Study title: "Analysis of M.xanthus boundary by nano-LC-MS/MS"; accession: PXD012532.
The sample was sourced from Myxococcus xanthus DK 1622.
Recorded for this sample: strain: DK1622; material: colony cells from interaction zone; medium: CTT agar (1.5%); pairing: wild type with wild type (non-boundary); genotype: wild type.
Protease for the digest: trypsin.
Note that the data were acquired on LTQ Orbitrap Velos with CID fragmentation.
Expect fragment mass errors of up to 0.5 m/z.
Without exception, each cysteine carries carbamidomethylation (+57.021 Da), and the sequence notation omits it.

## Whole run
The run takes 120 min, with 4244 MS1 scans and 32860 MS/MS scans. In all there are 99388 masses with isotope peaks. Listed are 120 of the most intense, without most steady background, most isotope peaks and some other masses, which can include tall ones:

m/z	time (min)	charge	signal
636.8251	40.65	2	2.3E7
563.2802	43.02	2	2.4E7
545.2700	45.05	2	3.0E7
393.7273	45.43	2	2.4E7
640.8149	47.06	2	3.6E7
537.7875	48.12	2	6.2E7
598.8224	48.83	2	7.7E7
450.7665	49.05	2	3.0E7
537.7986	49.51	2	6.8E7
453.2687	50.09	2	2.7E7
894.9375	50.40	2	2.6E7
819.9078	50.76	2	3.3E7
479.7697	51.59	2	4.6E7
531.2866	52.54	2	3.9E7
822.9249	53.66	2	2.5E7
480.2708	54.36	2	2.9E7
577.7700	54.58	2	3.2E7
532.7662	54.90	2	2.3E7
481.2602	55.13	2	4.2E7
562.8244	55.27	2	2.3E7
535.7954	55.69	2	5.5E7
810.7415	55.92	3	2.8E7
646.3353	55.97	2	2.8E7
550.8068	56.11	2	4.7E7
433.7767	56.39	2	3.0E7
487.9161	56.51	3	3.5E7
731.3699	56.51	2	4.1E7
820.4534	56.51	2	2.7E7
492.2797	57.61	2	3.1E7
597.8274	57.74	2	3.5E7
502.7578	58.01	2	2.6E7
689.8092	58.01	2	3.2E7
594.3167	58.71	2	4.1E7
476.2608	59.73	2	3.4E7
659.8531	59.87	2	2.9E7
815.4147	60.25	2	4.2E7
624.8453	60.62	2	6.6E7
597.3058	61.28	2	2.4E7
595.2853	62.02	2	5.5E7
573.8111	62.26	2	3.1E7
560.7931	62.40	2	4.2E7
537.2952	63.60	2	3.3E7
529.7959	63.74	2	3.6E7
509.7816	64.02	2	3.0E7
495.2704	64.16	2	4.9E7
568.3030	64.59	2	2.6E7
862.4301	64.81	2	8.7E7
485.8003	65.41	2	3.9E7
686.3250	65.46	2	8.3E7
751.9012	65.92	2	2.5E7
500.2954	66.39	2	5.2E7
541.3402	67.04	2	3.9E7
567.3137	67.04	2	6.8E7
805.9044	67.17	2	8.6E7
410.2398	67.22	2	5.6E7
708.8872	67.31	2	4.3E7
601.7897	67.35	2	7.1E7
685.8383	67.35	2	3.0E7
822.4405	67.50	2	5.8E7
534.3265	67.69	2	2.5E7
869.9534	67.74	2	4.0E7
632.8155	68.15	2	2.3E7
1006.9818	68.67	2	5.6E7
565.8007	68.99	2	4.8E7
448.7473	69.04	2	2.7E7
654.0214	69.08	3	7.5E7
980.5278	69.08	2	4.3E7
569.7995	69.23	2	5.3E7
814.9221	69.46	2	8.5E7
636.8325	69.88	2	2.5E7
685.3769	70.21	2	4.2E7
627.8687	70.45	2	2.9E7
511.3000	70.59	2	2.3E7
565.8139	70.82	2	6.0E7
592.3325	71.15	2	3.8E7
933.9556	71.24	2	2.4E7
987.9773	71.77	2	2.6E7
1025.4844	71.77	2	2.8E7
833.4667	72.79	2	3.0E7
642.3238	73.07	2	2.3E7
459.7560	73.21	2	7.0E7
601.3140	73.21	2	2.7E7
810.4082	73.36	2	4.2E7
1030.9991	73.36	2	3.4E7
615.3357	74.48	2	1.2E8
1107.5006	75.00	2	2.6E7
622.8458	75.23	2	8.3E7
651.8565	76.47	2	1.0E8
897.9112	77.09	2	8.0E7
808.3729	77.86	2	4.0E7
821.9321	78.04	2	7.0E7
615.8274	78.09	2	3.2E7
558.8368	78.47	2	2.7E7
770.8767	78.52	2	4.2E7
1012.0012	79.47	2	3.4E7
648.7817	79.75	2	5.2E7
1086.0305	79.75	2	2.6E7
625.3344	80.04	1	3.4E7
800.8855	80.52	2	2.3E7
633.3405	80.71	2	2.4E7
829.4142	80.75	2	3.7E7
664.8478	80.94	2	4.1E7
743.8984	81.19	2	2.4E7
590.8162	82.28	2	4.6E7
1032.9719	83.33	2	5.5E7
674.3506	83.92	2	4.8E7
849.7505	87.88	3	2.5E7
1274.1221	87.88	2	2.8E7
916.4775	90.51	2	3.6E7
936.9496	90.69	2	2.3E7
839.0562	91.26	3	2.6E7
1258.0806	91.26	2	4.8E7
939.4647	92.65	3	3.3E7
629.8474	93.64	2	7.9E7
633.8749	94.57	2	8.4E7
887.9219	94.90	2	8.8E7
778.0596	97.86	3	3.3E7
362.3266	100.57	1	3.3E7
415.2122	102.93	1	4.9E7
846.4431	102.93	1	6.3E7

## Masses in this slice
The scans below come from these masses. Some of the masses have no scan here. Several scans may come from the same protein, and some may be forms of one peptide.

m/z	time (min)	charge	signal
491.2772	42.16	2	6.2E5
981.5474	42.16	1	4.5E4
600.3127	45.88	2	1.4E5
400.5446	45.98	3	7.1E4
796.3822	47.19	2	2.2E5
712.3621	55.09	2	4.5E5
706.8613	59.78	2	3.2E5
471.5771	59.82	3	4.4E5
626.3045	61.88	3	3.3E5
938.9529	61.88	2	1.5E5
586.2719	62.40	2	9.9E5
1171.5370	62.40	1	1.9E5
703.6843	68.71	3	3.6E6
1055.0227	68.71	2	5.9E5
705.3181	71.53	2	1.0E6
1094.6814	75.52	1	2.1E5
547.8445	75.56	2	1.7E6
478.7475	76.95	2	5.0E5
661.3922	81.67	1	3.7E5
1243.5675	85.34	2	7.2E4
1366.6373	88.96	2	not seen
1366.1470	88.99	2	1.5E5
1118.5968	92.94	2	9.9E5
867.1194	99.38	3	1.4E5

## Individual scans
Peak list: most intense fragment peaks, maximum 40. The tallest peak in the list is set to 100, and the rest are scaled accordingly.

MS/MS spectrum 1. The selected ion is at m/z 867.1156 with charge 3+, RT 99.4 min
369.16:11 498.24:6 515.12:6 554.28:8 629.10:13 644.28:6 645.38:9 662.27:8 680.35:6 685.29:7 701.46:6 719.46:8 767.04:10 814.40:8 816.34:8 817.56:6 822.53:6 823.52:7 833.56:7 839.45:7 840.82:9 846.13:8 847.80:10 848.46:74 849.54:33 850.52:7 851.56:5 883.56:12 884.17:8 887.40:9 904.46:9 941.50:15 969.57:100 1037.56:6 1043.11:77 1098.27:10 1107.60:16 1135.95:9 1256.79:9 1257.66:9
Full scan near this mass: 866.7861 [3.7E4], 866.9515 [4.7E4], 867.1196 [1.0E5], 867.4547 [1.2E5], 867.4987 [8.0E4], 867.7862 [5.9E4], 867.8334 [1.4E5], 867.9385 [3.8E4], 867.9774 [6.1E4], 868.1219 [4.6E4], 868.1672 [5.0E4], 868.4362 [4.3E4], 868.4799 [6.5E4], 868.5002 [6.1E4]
Interpretation: none found

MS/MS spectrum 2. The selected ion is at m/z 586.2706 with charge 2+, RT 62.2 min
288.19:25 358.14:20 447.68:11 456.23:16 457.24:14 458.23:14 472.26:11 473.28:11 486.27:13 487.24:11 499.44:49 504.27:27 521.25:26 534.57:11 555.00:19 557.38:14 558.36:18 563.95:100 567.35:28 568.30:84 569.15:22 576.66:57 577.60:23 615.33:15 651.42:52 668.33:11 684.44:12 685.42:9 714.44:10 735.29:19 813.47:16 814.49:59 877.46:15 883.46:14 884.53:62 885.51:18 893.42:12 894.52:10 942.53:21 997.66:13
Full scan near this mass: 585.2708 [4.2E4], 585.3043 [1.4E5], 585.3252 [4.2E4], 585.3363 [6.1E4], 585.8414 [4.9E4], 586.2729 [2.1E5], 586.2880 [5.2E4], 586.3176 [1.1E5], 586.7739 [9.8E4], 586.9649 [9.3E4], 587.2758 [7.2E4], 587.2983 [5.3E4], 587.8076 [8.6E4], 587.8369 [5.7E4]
Interpretation: NDQYFDTLR
Certainty: near certain, 99%
Could also be: none found
Ions assigned:
288.19 25 y2
358.14 20 b3
447.68 11 unknown
456.23 16 unknown
457.24 14 unknown
458.23 14 unknown
472.26 11 unknown
473.28 11 unknown
486.27 13 y4-H2O
487.24 11 unknown
499.44 49 unknown
504.27 27 y4 or b4-NH3
521.25 26 b4
534.57 11 unknown
555.00 19 unknown
557.38 14 unknown
558.36 18 unknown
563.95 100 unknown
567.35 28 unknown
568.30 84 unknown
569.15 22 unknown
576.66 57 unknown
577.60 23 unknown
615.33 15 unknown
651.42 52 y5
668.33 11 b5
684.44 12 unknown
685.42 9 unknown
714.44 10 unknown
735.29 19 unknown
813.47 16 unknown
814.49 59 y6
877.46 15 unknown
883.46 14 unknown
884.53 62 b7
885.51 18 b7 isotope
893.42 12 unknown
894.52 10 unknown
942.53 21 y7
997.66 13 unknown

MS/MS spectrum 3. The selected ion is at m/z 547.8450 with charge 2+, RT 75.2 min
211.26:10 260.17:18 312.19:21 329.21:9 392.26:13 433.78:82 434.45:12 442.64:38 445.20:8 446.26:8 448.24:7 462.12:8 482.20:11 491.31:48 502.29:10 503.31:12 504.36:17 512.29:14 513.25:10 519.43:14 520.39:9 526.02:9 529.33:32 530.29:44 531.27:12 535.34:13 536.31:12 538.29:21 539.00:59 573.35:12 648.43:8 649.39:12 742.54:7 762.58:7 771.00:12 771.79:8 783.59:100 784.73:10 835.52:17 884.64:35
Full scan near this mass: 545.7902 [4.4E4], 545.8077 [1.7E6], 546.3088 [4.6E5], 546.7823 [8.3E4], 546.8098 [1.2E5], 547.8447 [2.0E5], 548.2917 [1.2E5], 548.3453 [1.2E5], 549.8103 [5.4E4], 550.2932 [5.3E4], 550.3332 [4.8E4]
Interpretation: LPTPIAIELK
Certainty: near certain, 99%
Could also be: none found
Ions assigned:
211.26 10 b2
260.17 18 y2
312.19 21 b3
329.21 9 unknown
392.26 13 y7++ or b4-NH3
433.78 82 y8-H2O++
434.45 12 unknown
442.64 38 y8++
445.20 8 unknown
446.26 8 unknown
448.24 7 unknown
462.12 8 unknown
482.20 11 unknown
491.31 48 y9++
502.29 10 y4
503.31 12 unknown
504.36 17 b5-H2O
512.29 14 unknown
513.25 10 unknown
519.43 14 unknown
520.39 9 unknown
526.02 9 unknown
529.33 32 unknown
530.29 44 unknown
531.27 12 unknown
535.34 13 unknown
536.31 12 unknown
538.29 21 unknown
539.00 59 parent-H2O++
573.35 12 y5
648.43 8 unknown
649.39 12 unknown
742.54 7 unknown
762.58 7 unknown
771.00 12 unknown
771.79 8 unknown
783.59 100 y7
784.73 10 y7 isotope
835.52 17 b8
884.64 35 y8

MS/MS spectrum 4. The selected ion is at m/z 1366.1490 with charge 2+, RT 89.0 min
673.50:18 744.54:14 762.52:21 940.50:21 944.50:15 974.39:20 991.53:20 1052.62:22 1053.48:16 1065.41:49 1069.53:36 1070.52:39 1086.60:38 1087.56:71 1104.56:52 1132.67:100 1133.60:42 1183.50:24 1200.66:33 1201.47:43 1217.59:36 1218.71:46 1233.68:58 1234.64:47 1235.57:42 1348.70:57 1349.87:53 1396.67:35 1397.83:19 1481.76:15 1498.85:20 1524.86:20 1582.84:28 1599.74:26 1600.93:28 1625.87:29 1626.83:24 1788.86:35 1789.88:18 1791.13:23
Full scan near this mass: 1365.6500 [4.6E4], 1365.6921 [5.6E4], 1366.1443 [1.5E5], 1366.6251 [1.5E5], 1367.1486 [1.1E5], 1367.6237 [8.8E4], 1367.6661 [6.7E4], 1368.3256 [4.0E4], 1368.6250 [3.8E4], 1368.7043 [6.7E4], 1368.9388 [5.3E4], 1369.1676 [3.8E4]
Interpretation: NVFQNPGWYTQYTPYQAEIAQGR
Certainty: very likely, 90%
Could also be: none found
Ions assigned:
673.50 18 y6
744.54 14 y7
762.52 21 unknown
940.50 21 unknown
944.50 15 unknown
974.39 20 unknown
991.53 20 unknown
1052.62 22 unknown
1053.48 16 unknown
1065.41 49 y18++
1069.53 36 unknown
1070.52 39 unknown
1086.60 38 unknown
1087.56 71 unknown
1104.56 52 unknown
1132.67 100 y10
1133.60 42 y10 isotope
1183.50 24 unknown
1200.66 33 unknown
1201.47 43 unknown
1217.59 36 unknown
1218.71 46 unknown
1233.68 58 y11
1234.64 47 y11 isotope
1235.57 42 unknown
1348.70 57 unknown
1349.87 53 unknown
1396.67 35 y12
1397.83 19 y12 isotope
1481.76 15 b12-NH3
1498.85 20 b12
1524.86 20 y13
1582.84 28 unknown
1599.74 26 b13
1600.93 28 b13 isotope
1625.87 29 y14
1626.83 24 y14 isotope
1788.86 35 y15
1789.88 18 y15 isotope
1791.13 23 unknown

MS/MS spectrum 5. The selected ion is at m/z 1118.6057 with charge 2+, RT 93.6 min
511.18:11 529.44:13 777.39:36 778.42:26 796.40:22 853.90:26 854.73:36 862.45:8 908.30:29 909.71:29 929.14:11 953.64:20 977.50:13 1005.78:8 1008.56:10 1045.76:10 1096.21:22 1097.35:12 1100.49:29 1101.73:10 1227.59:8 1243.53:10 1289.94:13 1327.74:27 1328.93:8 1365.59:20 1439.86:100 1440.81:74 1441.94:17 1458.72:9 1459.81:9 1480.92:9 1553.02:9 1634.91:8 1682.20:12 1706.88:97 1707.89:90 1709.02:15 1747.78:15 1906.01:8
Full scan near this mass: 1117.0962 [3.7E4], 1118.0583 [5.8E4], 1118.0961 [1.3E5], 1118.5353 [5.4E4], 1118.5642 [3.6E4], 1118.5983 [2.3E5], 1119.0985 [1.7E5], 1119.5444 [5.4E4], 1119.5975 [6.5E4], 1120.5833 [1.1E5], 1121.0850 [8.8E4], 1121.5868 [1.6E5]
Interpretation: not identified

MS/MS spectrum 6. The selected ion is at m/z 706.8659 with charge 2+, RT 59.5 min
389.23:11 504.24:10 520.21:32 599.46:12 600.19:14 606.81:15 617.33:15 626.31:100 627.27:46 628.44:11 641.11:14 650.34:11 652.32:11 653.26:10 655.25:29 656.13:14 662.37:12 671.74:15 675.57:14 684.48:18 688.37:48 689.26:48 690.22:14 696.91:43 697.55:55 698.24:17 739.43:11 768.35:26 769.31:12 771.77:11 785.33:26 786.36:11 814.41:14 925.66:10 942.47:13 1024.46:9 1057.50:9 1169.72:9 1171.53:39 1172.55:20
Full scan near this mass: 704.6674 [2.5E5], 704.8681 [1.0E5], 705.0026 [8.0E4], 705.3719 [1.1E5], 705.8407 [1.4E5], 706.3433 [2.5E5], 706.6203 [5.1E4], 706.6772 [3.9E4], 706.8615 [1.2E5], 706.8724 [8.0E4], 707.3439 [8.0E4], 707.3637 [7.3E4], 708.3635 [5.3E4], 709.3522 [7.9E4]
Compared with scan 2, this peptide measures about 241.19 Da heavier. The peaks in common include scan 2's y6 and y7. Moved by the same mass: that scan's b3 to 599.46 (b5 here).
Interpretation: LKNDQYFDTLR
Certainty: near certain, 99%
Could also be: none found
Ions assigned:
389.23 11 y3
504.24 10 y4
520.21 32 unknown
599.46 12 b5
600.19 14 unknown
606.81 15 unknown
617.33 15 unknown
626.31 100 unknown
627.27 46 unknown
628.44 11 unknown
641.11 14 unknown
650.34 11 y10++
652.32 11 unknown
653.26 10 unknown
655.25 29 unknown
656.13 14 unknown
662.37 12 unknown
671.74 15 unknown
675.57 14 unknown
684.48 18 unknown
688.37 48 unknown
689.26 48 unknown
690.22 14 unknown
696.91 43 unknown
697.55 55 parent-H2O++
698.24 17 unknown
739.43 11 unknown
768.35 26 unknown
769.31 12 unknown
771.77 11 unknown
785.33 26 unknown
786.36 11 unknown
814.41 14 y6
925.66 10 unknown
942.47 13 y7
1024.46 9 b8
1057.50 9 y8
1169.72 9 unknown
1171.53 39 y9
1172.55 20 y9 isotope

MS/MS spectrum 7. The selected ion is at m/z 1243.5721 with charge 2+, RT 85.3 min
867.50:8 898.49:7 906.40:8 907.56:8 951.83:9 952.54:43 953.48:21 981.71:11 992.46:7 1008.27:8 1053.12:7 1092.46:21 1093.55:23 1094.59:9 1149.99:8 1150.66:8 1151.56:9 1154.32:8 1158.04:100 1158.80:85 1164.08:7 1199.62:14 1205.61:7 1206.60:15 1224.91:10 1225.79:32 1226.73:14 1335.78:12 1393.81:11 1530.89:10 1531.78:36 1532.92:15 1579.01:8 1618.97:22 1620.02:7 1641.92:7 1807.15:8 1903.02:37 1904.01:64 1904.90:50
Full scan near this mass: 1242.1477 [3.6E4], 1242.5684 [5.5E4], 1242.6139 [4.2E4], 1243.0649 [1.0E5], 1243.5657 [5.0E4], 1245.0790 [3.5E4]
Interpretation: AVPNAEPGMSPVEIWCN[+0.9840]EAQER as its M+1 isotope
Certainty: likely, 70%
Could also be: AVPNAEPGMSPVEIWCNEAQ[+0.9840]ER as its M+1 isotope (long shot, 15%); none of these (long shot, 15%)
Ions assigned under the best match:
867.50 8 b9
898.49 7 unknown
906.40 8 unknown
907.56 8 y7
951.83 9 unknown
952.54 43 y16++
953.48 21 unknown
981.71 11 unknown
992.46 7 unknown
1008.27 8 y17-H2O++
1053.12 7 unknown
1092.46 21 unknown
1093.55 23 y8
1094.59 9 y8 isotope
1149.99 8 unknown
1150.66 8 b12
1151.56 9 unknown
1154.32 8 unknown
1158.04 100 y20++
1158.80 85 unknown
1164.08 7 unknown
1199.62 14 unknown
1205.61 7 unknown
1206.60 15 y9
1224.91 10 unknown
1225.79 32 unknown
1226.73 14 unknown
1335.78 12 y10
1393.81 11 unknown
1530.89 10 unknown
1531.78 36 y12
1532.92 15 y12 isotope
1579.01 8 b15
1618.97 22 y13
1620.02 7 y13 isotope
1641.92 7 unknown
1807.15 8 y15
1903.02 37 unknown
1904.01 64 y16
1904.90 50 y16 isotope

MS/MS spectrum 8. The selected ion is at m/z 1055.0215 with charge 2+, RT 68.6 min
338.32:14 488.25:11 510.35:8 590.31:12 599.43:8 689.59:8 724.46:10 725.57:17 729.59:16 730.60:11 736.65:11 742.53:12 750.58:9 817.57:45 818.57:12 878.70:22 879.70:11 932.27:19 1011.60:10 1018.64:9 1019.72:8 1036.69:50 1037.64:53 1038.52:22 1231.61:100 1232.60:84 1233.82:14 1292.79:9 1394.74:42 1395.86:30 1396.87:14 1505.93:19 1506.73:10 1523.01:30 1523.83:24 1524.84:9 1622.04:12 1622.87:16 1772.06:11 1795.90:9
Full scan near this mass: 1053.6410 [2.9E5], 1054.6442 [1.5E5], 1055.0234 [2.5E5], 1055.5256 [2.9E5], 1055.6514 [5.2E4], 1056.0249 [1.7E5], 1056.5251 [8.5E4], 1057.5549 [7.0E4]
Interpretation: FVGALVQYPTTDGAVHDYR
Certainty: near certain, 99%
Could also be: none found
Ions assigned:
338.32 14 y2
488.25 11 b5
510.35 8 unknown
590.31 12 y4
599.43 8 unknown
689.59 8 y5
724.46 10 unknown
725.57 17 unknown
729.59 16 unknown
730.60 11 unknown
736.65 11 unknown
742.53 12 y6-H2O
750.58 9 unknown
817.57 45 y7
818.57 12 y7 isotope
878.70 22 b8
879.70 11 b8 isotope
932.27 19 y17++ or y8
1011.60 10 unknown
1018.64 9 unknown
1019.72 8 unknown
1036.69 50 unknown
1037.64 53 unknown
1038.52 22 unknown
1231.61 100 y11
1232.60 84 y11 isotope
1233.82 14 unknown
1292.79 9 b12
1394.74 42 y12
1395.86 30 y12 isotope
1396.87 14 unknown
1505.93 19 y13-NH3
1506.73 10 y13-NH3 isotope
1523.01 30 y13
1523.83 24 y13 isotope
1524.84 9 unknown
1622.04 12 y14
1622.87 16 unknown
1772.06 11 b17
1795.90 9 unknown

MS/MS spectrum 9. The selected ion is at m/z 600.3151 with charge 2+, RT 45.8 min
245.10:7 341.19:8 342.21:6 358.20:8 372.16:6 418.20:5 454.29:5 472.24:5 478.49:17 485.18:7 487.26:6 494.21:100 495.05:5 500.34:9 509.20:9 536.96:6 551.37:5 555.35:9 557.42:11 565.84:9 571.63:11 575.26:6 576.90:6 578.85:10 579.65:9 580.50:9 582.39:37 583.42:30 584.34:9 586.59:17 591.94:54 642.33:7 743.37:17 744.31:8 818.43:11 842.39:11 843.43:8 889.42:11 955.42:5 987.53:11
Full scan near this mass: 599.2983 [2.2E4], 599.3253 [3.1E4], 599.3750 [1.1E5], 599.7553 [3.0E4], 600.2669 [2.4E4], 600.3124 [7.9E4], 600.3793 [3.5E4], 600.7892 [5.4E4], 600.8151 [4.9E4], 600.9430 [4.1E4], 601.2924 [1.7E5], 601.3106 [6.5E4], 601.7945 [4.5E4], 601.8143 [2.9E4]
Interpretation: MLIVTSHGEGR
Certainty: near certain, 99%
Could also be: none found
Ions assigned:
245.10 7 b2
341.19 8 b3-NH3
342.21 6 unknown
358.20 8 b3
372.16 6 y7++
418.20 5 y4
454.29 5 unknown
472.24 5 unknown
478.49 17 y9++
485.18 7 unknown
487.26 6 unknown
494.21 100 unknown
495.05 5 unknown
500.34 9 unknown
509.20 9 unknown
536.96 6 unknown
551.37 5 unknown
555.35 9 y5
557.42 11 unknown
565.84 9 unknown
571.63 11 unknown
575.26 6 unknown
576.90 6 unknown
578.85 10 unknown
579.65 9 unknown
580.50 9 unknown
582.39 37 unknown
583.42 30 unknown
584.34 9 unknown
586.59 17 unknown
591.94 54 unknown
642.33 7 y6
743.37 17 y7
744.31 8 y7 isotope
818.43 11 unknown
842.39 11 y8
843.43 8 y8 isotope
889.42 11 unknown
955.42 5 y9
987.53 11 unknown

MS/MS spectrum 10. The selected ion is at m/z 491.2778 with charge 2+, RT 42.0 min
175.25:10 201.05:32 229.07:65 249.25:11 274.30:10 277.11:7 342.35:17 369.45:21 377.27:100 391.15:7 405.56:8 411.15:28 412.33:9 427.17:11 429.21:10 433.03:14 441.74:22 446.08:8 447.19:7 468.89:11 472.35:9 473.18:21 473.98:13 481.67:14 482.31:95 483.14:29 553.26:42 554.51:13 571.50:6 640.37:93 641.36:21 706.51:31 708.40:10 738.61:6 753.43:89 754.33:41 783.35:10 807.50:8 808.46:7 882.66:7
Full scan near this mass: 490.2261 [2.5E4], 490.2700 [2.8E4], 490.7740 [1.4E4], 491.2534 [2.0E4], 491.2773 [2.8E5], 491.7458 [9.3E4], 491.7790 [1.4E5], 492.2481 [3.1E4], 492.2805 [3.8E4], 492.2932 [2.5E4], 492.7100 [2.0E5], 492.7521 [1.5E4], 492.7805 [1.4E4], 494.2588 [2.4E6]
Interpretation: VELSAAHVR
Certainty: near certain, 99%
Could also be: none found
Ions assigned:
175.25 10 y1
201.05 32 a2
229.07 65 b2
249.25 11 unknown
274.30 10 y2
277.11 7 y5++
342.35 17 unknown
369.45 21 unknown
377.27 100 y7++
391.15 7 unknown
405.56 8 unknown
411.15 28 y3
412.33 9 y3 isotope
427.17 11 unknown
429.21 10 b4
433.03 14 unknown
441.74 22 y8++
446.08 8 unknown
447.19 7 unknown
468.89 11 unknown
472.35 9 unknown
473.18 21 unknown
473.98 13 unknown
481.67 14 unknown
482.31 95 unknown
483.14 29 unknown
553.26 42 y5
554.51 13 unknown
571.50 6 b6
640.37 93 y6
641.36 21 y6 isotope
706.51 31 unknown
708.40 10 b7
738.61 6 unknown
753.43 89 y7
754.33 41 y7 isotope
783.35 10 unknown
807.50 8 b8
808.46 7 unknown
882.66 7 y8

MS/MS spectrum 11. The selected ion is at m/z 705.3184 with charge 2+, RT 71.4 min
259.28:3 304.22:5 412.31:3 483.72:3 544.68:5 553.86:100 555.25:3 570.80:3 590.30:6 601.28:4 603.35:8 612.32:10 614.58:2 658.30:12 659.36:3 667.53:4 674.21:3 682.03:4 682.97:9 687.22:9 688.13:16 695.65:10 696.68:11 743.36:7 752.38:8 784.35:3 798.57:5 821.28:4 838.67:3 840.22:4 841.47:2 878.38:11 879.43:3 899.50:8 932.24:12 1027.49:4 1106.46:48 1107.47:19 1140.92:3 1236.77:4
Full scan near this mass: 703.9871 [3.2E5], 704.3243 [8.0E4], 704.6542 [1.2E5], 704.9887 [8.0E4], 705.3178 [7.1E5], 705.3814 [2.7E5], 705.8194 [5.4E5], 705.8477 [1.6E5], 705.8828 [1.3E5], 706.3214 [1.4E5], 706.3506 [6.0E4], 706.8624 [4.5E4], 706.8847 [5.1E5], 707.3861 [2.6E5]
Interpretation: FGVPMGYGGPHAGY
Certainty: near certain, 99%
Could also be: none found
Ions assigned:
259.28 3 unknown
304.22 5 b3
412.31 3 unknown
483.72 3 unknown
544.68 5 unknown
553.86 100 y11++
555.25 3 unknown
570.80 3 unknown
590.30 6 unknown
601.28 4 y6
603.35 8 y12++
612.32 10 unknown
614.58 2 unknown
658.30 12 y7
659.36 3 y7 isotope
667.53 4 unknown
674.21 3 unknown
682.03 4 unknown
682.97 9 unknown
687.22 9 unknown
688.13 16 unknown
695.65 10 unknown
696.68 11 unknown
743.36 7 unknown
752.38 8 b7
784.35 3 unknown
798.57 5 unknown
821.28 4 y8
838.67 3 unknown
840.22 4 unknown
841.47 2 unknown
878.38 11 y9
879.43 3 y9 isotope
899.50 8 unknown
932.24 12 unknown
1027.49 4 unknown
1106.46 48 y11
1107.47 19 y11 isotope
1140.92 3 unknown
1236.77 4 unknown

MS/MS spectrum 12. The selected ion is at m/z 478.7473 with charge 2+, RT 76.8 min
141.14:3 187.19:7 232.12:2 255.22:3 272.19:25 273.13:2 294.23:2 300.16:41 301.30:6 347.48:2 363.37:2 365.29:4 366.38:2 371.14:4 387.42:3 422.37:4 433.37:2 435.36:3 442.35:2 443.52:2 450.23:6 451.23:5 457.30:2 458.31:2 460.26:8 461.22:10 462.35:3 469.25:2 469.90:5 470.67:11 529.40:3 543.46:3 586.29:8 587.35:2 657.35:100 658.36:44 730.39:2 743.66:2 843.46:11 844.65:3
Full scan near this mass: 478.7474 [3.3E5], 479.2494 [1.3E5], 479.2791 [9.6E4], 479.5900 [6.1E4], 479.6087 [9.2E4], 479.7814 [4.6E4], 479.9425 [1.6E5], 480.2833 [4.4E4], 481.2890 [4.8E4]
Interpretation: LWAEYFK
Certainty: likely, 80%
Could also be: none of these (long shot, 20%)
Ions assigned:
141.14 3 unknown
187.19 7 unknown
232.12 2 unknown
255.22 3 unknown
272.19 25 a2
273.13 2 unknown
294.23 2 y2
300.16 41 b2
301.30 6 unknown
347.48 2 unknown
363.37 2 unknown
365.29 4 unknown
366.38 2 unknown
371.14 4 b3
387.42 3 unknown
422.37 4 y6++
433.37 2 unknown
435.36 3 unknown
442.35 2 unknown
443.52 2 unknown
450.23 6 unknown
451.23 5 unknown
457.30 2 y3
458.31 2 unknown
460.26 8 unknown
461.22 10 unknown
462.35 3 unknown
469.25 2 unknown
469.90 5 parent-H2O++
470.67 11 parent-NH3++
529.40 3 unknown
543.46 3 unknown
586.29 8 y4
587.35 2 y4 isotope
657.35 100 y5
658.36 44 y5 isotope
730.39 2 unknown
743.66 2 unknown
843.46 11 y6
844.65 3 y6 isotope

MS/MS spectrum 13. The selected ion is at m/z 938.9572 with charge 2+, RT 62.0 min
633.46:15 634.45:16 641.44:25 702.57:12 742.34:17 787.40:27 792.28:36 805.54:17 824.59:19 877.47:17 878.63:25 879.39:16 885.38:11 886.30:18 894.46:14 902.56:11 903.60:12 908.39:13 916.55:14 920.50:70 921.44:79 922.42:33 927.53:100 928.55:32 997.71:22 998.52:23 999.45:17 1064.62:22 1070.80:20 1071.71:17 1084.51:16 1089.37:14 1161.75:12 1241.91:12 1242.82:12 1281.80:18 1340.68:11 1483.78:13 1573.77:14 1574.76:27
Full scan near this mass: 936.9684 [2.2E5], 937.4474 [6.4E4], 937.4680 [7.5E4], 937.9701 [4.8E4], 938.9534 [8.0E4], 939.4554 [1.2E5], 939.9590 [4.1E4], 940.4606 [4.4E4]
Interpretation: FFVSDGCHPQTVEVVR
Certainty: very likely, 90%
Could also be: none found
Ions assigned:
633.46 15 unknown
634.45 16 unknown
641.44 25 y11++
702.57 12 y6
742.34 17 y13++
787.40 27 unknown
792.28 36 y14++
805.54 17 unknown
824.59 19 unknown
877.47 17 unknown
878.63 25 unknown
879.39 16 unknown
885.38 11 unknown
886.30 18 unknown
894.46 14 unknown
902.56 11 unknown
903.60 12 unknown
908.39 13 unknown
916.55 14 unknown
920.50 70 unknown
921.44 79 unknown
922.42 33 unknown
927.53 100 y8
928.55 32 y8 isotope
997.71 22 unknown
998.52 23 unknown
999.45 17 unknown
1064.62 22 y9
1070.80 20 unknown
1071.71 17 unknown
1084.51 16 unknown
1089.37 14 unknown
1161.75 12 unknown
1241.91 12 unknown
1242.82 12 unknown
1281.80 18 y11
1340.68 11 unknown
1483.78 13 y13
1573.77 14 unknown
1574.76 27 unknown

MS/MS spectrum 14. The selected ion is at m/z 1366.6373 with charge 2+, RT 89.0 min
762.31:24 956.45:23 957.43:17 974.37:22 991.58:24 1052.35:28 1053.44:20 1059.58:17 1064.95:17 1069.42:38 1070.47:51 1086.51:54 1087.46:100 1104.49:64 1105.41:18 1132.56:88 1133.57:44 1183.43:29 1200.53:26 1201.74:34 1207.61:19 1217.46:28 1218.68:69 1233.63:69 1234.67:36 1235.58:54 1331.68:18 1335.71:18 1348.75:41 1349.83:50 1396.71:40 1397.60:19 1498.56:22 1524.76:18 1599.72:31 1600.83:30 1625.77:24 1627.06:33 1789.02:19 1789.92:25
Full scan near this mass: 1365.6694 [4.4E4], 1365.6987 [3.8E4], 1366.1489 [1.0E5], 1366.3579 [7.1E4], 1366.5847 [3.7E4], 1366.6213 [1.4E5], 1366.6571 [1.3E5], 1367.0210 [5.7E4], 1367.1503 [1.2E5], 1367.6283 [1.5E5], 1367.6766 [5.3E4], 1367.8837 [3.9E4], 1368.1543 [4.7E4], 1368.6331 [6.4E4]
Interpretation: NVFQNPGWYTQYTPYQAEIAQGR as its M+1 isotope
Certainty: very likely, 85%
Could also be: none of these (long shot, 15%)
Ions assigned:
762.31 24 unknown
956.45 23 unknown
957.43 17 unknown
974.37 22 unknown
991.58 24 unknown
1052.35 28 unknown
1053.44 20 unknown
1059.58 17 unknown
1064.95 17 y18++
1069.42 38 unknown
1070.47 51 unknown
1086.51 54 unknown
1087.46 100 unknown
1104.49 64 unknown
1105.41 18 unknown
1132.56 88 y10
1133.57 44 y10 isotope
1183.43 29 unknown
1200.53 26 unknown
1201.74 34 unknown
1207.61 19 b10
1217.46 28 unknown
1218.68 69 unknown
1233.63 69 y11
1234.67 36 y11 isotope
1235.58 54 unknown
1331.68 18 unknown
1335.71 18 b11
1348.75 41 unknown
1349.83 50 unknown
1396.71 40 y12
1397.60 19 y12 isotope
1498.56 22 b12
1524.76 18 y13
1599.72 31 b13
1600.83 30 b13 isotope
1625.77 24 y14
1627.06 33 unknown
1789.02 19 y15
1789.92 25 y15 isotope

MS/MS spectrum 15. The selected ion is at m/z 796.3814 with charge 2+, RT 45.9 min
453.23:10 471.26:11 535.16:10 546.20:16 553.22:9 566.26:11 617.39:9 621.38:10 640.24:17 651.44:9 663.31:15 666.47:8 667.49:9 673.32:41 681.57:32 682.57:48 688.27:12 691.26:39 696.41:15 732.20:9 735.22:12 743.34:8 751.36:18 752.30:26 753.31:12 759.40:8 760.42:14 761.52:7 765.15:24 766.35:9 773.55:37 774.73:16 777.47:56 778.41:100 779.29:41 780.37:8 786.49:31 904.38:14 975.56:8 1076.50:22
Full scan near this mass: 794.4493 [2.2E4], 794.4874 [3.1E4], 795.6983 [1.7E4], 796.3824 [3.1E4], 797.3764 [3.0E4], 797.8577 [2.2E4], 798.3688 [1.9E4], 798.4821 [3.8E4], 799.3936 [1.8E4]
Interpretation: not identified

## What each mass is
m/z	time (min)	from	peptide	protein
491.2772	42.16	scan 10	VELSAAHVR	gcvP
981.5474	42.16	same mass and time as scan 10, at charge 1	VELSAAHVR	gcvP
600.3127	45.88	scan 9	MLIVTSHGEGR	purL
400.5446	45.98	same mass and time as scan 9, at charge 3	MLIVTSHGEGR	purL
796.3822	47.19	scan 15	unknown	-
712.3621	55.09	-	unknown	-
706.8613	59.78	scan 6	LKNDQYFDTLR	gcvP
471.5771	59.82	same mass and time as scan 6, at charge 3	LKNDQYFDTLR	gcvP
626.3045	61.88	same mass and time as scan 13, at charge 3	FFVSDGCHPQTVEVVR	gcvP
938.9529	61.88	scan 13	FFVSDGCHPQTVEVVR	gcvP
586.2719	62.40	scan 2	NDQYFDTLR	gcvP
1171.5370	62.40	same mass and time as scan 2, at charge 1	NDQYFDTLR	gcvP
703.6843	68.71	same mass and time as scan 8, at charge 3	FVGALVQYPTTDGAVHDYR	gcvP
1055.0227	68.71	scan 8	FVGALVQYPTTDGAVHDYR	gcvP
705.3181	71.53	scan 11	FGVPMGYGGPHAGY	gcvP
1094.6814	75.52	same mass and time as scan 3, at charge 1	LPTPIAIELK	2-aminomuconate deaminase (Q1DDU2)
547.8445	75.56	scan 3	LPTPIAIELK	2-aminomuconate deaminase (Q1DDU2)
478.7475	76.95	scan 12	LWAEYFK (uncertain)	2-aminomuconate deaminase (Q1DDU2), if the peptide is right
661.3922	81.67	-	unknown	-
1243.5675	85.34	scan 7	AVPNAEPGMSPVEIWCN[+0.9840]EAQER as its M+1 isotope (uncertain)	purL
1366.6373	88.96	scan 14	NVFQNPGWYTQYTPYQAEIAQGR as its M+1 isotope	gcvP
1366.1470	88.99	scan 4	NVFQNPGWYTQYTPYQAEIAQGR	gcvP
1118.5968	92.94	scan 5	unknown	-
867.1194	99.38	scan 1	unknown	-

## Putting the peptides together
- Scans 2, 4, 6, 8, 10, 11, 13 and 14: 7 peptides of Glycine dehydrogenase (decarboxylating) (gcvP, Q1D7X2). These scans cover residues 98-120, 172-187, 212-230, 273-286 and 382-401 of its 971 residues.
- Scans 7 and 9: 2 peptides of Phosphoribosylformylglycinamidine synthase (purL, Q1D9V4). These scans cover residues 532-553 and 1194-1204 of its 1299 residues.